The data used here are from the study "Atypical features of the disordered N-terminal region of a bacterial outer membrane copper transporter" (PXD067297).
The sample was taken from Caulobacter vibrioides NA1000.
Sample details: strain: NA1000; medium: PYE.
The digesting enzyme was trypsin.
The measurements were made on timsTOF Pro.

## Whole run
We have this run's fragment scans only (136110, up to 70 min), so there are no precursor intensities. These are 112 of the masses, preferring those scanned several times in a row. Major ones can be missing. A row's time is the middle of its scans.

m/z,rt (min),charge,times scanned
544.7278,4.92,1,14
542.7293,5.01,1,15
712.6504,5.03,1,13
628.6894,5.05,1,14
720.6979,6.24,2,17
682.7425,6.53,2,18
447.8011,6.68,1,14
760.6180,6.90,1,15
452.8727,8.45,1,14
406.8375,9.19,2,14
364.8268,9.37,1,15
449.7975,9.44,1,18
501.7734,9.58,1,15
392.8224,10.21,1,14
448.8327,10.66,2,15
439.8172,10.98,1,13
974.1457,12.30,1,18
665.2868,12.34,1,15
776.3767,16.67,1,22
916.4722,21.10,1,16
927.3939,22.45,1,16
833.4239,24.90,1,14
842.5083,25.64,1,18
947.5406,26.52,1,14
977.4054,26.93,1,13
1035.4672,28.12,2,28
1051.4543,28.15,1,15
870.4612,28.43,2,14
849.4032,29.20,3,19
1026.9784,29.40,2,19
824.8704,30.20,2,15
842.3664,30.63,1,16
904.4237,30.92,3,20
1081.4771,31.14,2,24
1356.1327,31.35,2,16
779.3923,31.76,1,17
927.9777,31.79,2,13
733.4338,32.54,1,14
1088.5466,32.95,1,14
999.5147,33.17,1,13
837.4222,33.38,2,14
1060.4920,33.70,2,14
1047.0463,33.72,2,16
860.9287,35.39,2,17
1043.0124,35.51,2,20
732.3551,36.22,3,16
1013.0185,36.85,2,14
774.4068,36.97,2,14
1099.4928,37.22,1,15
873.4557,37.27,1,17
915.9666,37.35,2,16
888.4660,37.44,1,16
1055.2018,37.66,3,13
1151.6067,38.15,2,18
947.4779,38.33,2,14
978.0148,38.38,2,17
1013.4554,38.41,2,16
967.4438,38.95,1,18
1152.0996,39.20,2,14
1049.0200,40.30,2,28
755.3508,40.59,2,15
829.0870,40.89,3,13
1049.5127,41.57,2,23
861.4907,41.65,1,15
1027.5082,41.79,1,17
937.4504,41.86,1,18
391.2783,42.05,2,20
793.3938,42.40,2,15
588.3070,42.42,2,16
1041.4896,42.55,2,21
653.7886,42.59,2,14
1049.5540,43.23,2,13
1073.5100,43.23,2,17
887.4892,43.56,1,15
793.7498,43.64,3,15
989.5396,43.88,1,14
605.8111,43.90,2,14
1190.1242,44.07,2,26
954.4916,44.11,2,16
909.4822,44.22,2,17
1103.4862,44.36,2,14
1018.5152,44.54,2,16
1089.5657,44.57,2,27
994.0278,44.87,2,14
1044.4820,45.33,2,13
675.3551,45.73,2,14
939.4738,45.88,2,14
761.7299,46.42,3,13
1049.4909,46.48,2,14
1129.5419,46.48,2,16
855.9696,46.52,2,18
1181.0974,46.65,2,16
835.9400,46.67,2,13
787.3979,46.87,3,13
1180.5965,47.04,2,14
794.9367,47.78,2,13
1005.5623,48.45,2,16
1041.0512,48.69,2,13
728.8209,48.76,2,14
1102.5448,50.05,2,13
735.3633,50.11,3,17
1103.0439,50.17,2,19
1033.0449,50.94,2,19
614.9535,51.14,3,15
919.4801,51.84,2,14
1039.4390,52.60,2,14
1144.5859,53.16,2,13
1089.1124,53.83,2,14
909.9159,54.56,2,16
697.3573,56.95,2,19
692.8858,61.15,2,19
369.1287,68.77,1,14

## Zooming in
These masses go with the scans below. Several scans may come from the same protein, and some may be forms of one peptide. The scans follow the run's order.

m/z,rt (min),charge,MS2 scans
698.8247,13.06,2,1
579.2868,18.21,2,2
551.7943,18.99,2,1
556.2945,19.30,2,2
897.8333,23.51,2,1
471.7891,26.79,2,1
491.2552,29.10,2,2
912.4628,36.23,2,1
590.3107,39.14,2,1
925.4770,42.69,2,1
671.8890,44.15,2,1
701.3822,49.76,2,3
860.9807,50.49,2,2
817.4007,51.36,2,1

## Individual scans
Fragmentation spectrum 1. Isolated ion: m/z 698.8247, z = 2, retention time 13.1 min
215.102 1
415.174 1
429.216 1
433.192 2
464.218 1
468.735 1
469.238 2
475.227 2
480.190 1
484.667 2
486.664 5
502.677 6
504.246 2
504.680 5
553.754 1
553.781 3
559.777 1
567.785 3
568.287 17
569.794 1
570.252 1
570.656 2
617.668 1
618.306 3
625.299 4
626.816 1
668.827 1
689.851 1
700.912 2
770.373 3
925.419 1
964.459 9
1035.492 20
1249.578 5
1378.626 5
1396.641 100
Sequences that fit: {"TSQRPAEGHAVDE": "confident, 99%"}
Protein: Inosine-uridine nucleoside N-ribohydrolase (CCNA_02005, A0A0H3C7Y5)
Fragment assignments: 433.19 y4, 567.79 b11^2+, 570.25 y5, 625.30 b12^2+, 770.37 b7, 964.46 b9, 1035.49 b10, 1249.58 b12, 1396.64 p

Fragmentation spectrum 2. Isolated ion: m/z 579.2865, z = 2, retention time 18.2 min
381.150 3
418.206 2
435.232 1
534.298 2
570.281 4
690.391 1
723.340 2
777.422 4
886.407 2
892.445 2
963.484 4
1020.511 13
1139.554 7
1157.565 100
Sequences that fit: {"HGADSGVVYPR": "confident, 99%"}
Protein: Quinone oxidoreductase (CCNA_00095, A0A0H3C4H1)
Fragment assignments: 381.15 b4, 418.21 y3-NH3, 435.23 y3, 534.30 y4, 570.28 p-H2O^2+, 690.39 y6, 723.34 b8, 777.42 y7, 886.41 b9, 892.45 y8, 963.48 y9, 1020.51 y10, 1157.57 p

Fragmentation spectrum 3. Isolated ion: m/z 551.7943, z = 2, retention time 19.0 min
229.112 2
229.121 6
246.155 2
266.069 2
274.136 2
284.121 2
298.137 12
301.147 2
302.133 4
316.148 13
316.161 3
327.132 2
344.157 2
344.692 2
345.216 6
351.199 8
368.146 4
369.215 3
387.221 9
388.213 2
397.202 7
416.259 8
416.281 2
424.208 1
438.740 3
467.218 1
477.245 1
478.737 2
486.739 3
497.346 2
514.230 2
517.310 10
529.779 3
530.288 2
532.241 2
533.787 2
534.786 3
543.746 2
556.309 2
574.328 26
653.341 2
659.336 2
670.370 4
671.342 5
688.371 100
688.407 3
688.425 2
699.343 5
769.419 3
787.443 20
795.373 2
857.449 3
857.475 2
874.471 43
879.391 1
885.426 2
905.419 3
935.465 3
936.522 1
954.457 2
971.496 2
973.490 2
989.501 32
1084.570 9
Sequences that fit: {"IDSVNGTAVAR": "confident, 99%"}
Protein: Glucose / sorbosone dehydrogenase (CCNA_01575, A0A0H3C7S1)
Fragment assignments: 229.12 b2, 246.16 y2, 284.12 int(DSV-H2O), 298.14 b3-H2O, 302.13 int(DSV), 316.15 b3, 344.16 int(NGTA), 344.69 y7^2+, 397.20 b4-H2O, 416.26 y4, 486.74 y10-NH3^2+, 517.31 y5, 556.31 y6-H2O, 574.33 y6, 670.37 y7-H2O, 671.34 y7-NH3, 688.37 y7, 769.42 y8-H2O, 787.44 y8, 857.45 b9, 874.47 y9, 971.50 y10-H2O, 989.50 y10

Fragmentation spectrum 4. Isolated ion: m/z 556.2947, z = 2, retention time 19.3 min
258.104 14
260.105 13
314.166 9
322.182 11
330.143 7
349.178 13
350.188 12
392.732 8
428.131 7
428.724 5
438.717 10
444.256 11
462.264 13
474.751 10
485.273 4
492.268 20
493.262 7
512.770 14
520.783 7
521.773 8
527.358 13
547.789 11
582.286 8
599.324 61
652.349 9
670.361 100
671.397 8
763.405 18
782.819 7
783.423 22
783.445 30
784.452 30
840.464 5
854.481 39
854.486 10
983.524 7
Sequences that fit: {"AGEAIAHLSSR": "confident, 99%"}
Protein: Quinone oxidoreductase (CCNA_00095, A0A0H3C4H1)
Fragment assignments: 258.10 b3, 349.18 y3, 444.26 y4-H2O, 462.26 y4, 492.27 y9^2+, 520.78 y10^2+, 547.79 p-NH3^2+, 599.32 y5, 652.35 y6-H2O, 670.36 y6, 763.41 b8, 783.45 y7, 784.45 y7 isotope, 854.49 y8, 983.52 y9

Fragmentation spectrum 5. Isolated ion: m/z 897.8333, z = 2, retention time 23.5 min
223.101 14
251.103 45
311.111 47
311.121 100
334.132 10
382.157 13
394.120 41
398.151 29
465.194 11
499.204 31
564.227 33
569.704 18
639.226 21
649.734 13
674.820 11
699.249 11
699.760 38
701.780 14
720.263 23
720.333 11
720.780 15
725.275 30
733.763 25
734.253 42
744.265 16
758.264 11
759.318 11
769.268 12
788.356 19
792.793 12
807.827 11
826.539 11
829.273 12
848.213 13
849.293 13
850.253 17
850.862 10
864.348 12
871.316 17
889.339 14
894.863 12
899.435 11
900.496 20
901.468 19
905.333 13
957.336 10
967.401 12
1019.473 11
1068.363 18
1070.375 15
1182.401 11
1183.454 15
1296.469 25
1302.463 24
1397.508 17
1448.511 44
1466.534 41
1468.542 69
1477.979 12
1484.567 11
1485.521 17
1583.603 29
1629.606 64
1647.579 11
Sequences that fit: {"DYDVAYHDDSDTSYE": "confident, 99%"}
Protein: Nucleotidyltransferase family protein (CCNA_03330, A0A0H3CBB4)
Fragment assignments: 251.10 a2, 311.12 y2, 394.12 b3, 398.15 y3, 499.20 y4, 564.23 b5, 699.25 b12^2+, 733.76 b13-H2O^2+, 864.35 b7, 1068.36 y9, 1296.47 b11, 1302.46 y11, 1397.51 b12, 1466.53 b13-H2O, 1484.57 b13, 1629.61 b14-H2O, 1647.58 b14

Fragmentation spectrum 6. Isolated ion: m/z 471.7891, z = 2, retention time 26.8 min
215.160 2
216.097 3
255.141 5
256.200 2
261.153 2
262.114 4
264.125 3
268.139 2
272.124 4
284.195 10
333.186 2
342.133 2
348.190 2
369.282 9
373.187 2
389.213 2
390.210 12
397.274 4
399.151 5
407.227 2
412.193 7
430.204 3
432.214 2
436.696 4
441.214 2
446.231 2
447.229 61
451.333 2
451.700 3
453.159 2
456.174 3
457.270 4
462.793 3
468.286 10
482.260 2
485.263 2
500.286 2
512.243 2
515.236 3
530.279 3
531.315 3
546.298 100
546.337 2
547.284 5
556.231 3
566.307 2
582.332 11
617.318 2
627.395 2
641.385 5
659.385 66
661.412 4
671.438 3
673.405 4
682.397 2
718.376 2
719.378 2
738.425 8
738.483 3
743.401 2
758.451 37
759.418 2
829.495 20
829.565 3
Sequences that fit: unassigned

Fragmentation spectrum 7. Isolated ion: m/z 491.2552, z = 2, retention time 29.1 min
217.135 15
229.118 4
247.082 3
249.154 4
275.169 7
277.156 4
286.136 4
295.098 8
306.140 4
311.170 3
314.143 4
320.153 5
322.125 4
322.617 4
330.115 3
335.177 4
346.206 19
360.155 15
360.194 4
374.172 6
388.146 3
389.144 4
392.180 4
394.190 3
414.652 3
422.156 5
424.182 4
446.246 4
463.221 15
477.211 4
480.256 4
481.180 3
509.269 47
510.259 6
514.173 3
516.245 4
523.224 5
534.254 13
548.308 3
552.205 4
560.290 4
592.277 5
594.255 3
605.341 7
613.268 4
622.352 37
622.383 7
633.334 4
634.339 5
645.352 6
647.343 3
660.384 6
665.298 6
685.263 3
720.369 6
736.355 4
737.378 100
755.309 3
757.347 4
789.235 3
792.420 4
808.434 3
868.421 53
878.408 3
Sequences that fit: {"LMDLYAAGK": "confident, 99%"}
Protein: Quinone oxidoreductase (CCNA_00095, A0A0H3C4H1)
Fragment assignments: 217.14 a2, 229.12 int(DL), 275.17 y3, 306.14 int(YAA), 346.21 y4, 360.16 b3, 392.18 int(DLY), 509.27 y5, 622.35 y6, 737.38 y7, 868.42 y8

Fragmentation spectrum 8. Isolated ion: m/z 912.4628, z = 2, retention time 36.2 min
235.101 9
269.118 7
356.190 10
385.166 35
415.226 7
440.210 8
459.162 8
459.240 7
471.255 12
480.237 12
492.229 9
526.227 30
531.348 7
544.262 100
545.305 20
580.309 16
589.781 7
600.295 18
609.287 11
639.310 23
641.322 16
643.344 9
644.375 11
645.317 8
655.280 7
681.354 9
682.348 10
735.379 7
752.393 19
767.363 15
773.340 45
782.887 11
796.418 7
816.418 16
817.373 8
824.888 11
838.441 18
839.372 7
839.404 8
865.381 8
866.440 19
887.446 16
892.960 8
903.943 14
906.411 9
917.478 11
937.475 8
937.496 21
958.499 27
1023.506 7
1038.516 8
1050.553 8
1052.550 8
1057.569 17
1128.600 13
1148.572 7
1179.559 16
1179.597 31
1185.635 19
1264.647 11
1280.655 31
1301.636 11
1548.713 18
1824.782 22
Sequences that fit: {"YAYQLGAVAAGDVSSPVR": "confident, 99%"}
Protein: DUF2332 domain-containing protein (CCNA_03246, A0A0H3CCU0)
Fragment assignments: 526.23 b4, 545.31 y5, 639.31 b5, 644.38 y6, 767.36 b7, 816.42 y8, 838.44 a8, 866.44 b8, 887.45 y9, 903.94 p-NH3^2+, 937.48 b9, 958.50 y10, 1057.57 y11, 1128.60 y12, 1185.64 y13

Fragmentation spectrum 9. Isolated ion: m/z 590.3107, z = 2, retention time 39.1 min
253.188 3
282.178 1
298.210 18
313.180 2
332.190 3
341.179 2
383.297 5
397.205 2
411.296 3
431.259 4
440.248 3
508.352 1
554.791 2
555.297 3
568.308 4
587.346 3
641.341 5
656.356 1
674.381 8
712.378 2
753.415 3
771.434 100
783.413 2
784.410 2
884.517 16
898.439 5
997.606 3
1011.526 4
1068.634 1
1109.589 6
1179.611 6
Sequences that fit: {"APLDAAYVFGR": "probable, 90%"}
Protein: Inosine-uridine nucleoside N-ribohydrolase (CCNA_02005, A0A0H3C7Y5)
Fragment assignments: 282.18 b3, 397.21 b4, 554.79 y10^2+, 641.34 y5, 712.38 y6, 783.41 y7, 898.44 y8, 1011.53 y9, 1179.61 p

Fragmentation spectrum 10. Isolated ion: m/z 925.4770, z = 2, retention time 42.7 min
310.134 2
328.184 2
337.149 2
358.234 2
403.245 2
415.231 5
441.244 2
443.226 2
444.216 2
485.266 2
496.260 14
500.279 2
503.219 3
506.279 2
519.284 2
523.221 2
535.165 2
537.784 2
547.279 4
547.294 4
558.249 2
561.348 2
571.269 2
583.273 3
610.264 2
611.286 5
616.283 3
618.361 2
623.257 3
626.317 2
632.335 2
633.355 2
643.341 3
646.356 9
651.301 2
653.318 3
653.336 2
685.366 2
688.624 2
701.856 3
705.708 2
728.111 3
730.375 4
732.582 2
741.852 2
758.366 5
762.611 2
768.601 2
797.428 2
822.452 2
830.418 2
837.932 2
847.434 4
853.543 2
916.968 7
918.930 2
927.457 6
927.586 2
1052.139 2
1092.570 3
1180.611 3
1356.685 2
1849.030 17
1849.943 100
Sequences that fit: {"SAQGVDLSPLSALDPSHR": "likely, 70%", "none of these": "unlikely, 30%"}
Protein: DUF2332 domain-containing protein (CCNA_03246, A0A0H3CCU0), if the peptide is right
Fragment assignments: 415.23 a5, 443.23 b5, 496.26 y4, 537.78 y10-H2O^2+, 558.25 b6, 611.29 y5, 653.32 b7-H2O, 758.37 b8, 1092.57 y10

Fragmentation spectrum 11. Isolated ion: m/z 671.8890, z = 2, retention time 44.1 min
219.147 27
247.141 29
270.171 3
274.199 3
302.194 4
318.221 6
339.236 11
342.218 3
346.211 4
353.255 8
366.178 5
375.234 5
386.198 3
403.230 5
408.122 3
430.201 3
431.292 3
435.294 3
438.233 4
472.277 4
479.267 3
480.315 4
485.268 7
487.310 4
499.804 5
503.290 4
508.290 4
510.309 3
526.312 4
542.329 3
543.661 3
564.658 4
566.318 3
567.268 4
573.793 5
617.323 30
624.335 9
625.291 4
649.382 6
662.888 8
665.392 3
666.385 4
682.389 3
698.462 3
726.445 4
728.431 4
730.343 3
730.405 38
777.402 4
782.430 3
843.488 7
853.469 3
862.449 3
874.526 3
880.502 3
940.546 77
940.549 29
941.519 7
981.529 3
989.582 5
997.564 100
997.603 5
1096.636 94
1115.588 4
Sequences that fit: {"FVVGPILNADVAK": "confident, 99%"}
Protein: 4-hydroxy-2-oxoglutarate aldolase/2-dehydro-3-deoxyphosphogluconate aldolase (CCNA_01562, A0A0H3C6Y5)
Fragment assignments: 219.15 a2, 247.14 b2, 318.22 a3, 346.21 b3, 375.23 a4, 403.23 b4, 485.27 y5-H2O, 503.29 y5, 617.32 y6, 624.34 int(PILNAD), 662.89 p-H2O^2+, 726.45 b7, 730.41 y7, 843.49 y8, 940.55 y9, 997.56 y10, 1096.64 y11

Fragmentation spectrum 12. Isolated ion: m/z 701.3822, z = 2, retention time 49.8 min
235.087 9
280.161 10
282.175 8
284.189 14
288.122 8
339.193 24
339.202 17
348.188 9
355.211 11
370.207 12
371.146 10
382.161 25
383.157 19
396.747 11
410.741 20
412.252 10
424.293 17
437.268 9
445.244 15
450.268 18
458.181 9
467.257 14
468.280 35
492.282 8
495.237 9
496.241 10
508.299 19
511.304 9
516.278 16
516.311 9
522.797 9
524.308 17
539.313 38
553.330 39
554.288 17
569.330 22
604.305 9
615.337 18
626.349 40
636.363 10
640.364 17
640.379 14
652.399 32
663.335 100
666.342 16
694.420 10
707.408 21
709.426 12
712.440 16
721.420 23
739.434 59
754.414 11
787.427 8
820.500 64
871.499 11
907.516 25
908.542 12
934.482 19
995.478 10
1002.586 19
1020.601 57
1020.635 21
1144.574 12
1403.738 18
Sequences that fit: {"LSPAVTGLPAIYAE": "probable, 90%"}
Protein: Glucose / sorbosone dehydrogenase (CCNA_01575, A0A0H3C7S1)
Fragment assignments: 280.16 b3-H2O, 339.20 int(GLPA), 382.16 y3, 445.24 int(PAIY), 450.27 b5-H2O, 468.28 b5, 495.24 y4, 516.28 int(PAIYA), 539.31 int(PAVTGL), 569.33 b6, 626.35 b7, 663.34 y6, 721.42 b8-H2O, 739.43 b8, 907.52 b10, 934.48 y9, 1002.59 b11-H2O, 1020.60 b11

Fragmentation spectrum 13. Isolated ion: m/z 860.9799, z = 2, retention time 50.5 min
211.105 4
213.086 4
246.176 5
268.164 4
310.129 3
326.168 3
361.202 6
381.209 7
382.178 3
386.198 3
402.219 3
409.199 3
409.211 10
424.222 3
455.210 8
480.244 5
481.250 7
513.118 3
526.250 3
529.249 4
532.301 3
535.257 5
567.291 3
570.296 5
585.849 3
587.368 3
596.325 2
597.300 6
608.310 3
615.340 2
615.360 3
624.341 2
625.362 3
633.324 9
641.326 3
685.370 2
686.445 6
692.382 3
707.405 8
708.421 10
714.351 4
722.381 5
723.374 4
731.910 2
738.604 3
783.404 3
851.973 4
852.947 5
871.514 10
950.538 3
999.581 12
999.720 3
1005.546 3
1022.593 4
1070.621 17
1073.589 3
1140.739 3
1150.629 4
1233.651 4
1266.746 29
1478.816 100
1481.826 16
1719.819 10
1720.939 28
Sequences that fit: {"ELPDPVAGAGQVLIDVK": "confident, 99%"}
Protein: Quinone oxidoreductase (CCNA_00095, A0A0H3C4H1)
Fragment assignments: 213.09 int(PD), 246.18 y2, 268.16 int(PVA), 326.17 int(LPD), 361.20 y3, 455.21 b4, 480.24 int(PDPVA), 587.37 y5, 625.36 y13-NH3^2+, 633.32 b6-H2O, 686.45 y6, 722.38 b7, 851.97 p-H2O^2+, 871.51 y8, 999.58 y10, 1070.62 y11, 1266.75 y13, 1478.82 y15, 1720.94 p

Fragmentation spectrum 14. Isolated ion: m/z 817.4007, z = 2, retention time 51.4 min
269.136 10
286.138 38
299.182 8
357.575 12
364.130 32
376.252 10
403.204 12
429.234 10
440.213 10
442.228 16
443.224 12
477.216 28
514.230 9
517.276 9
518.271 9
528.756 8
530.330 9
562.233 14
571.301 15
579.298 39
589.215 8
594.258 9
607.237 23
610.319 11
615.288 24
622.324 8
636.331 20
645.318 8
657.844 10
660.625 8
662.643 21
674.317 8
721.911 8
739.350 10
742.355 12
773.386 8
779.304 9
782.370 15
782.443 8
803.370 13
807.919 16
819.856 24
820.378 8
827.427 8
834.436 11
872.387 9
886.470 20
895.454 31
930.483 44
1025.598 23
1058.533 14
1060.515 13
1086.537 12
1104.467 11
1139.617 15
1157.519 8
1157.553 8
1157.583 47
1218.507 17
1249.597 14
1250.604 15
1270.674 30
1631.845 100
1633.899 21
Sequences that fit: {"DVAVGPDGAIYVLTDE": "confident, 99%"}
Protein: Glucose / sorbosone dehydrogenase (CCNA_01575, A0A0H3C7S1)
Fragment assignments: 286.14 b3, 364.13 y3, 429.23 int(VLTD), 442.23 b5, 477.22 y4, 739.35 y6, 782.37 b9, 834.44 y7-H2O, 895.45 b10, 1058.53 b11, 1157.58 b12, 1249.60 y12, 1250.60 y12 isotope, 1270.67 b13

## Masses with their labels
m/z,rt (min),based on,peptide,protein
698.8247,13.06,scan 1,TSQRPAEGHAVDE,Inosine-uridine nucleoside N-ribohydrolase (A0A0H3C7Y5)
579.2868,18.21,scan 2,HGADSGVVYPR,Quinone oxidoreductase (A0A0H3C4H1)
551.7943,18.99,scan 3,IDSVNGTAVAR,Glucose / sorbosone dehydrogenase (A0A0H3C7S1)
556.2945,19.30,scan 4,AGEAIAHLSSR,Quinone oxidoreductase (A0A0H3C4H1)
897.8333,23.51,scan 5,DYDVAYHDDSDTSYE,Nucleotidyltransferase family protein (A0A0H3CBB4)
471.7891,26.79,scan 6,not assigned,-
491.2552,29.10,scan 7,LMDLYAAGK,Quinone oxidoreductase (A0A0H3C4H1)
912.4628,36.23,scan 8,YAYQLGAVAAGDVSSPVR,DUF2332 domain-containing protein (A0A0H3CCU0)
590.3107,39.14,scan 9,APLDAAYVFGR,Inosine-uridine nucleoside N-ribohydrolase (A0A0H3C7Y5)
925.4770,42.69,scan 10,SAQGVDLSPLSALDPSHR (uncertain),"DUF2332 domain-containing protein (A0A0H3CCU0), if the peptide is right"
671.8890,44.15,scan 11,FVVGPILNADVAK,4-hydroxy-2-oxoglutarate aldolase/2-dehydro-3-deoxyphosphogluconate aldolase (A0A0H3C6Y5)
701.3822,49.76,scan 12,LSPAVTGLPAIYAE,Glucose / sorbosone dehydrogenase (A0A0H3C7S1)
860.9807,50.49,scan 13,ELPDPVAGAGQVLIDVK,Quinone oxidoreductase (A0A0H3C4H1)
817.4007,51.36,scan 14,DVAVGPDGAIYVLTDE,Glucose / sorbosone dehydrogenase (A0A0H3C7S1)

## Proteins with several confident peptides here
- Scans 1 and 9: 2 peptides of Inosine-uridine nucleoside N-ribohydrolase (CCNA_02005, A0A0H3C7Y5). These scans cover residues 73-83 and 94-106 of its 319 residues.
- Scans 2, 4, 7 and 13: 4 peptides of Quinone oxidoreductase (CCNA_00095, A0A0H3C4H1). These scans cover residues 19-35, 183-193, 289-297 and 311-321 of its 332 residues.
- Scans 3, 12 and 14: 3 peptides of Glucose / sorbosone dehydrogenase (CCNA_01575, A0A0H3C7S1). These scans cover residues 103-116, 144-154 and 381-396 of its 408 residues.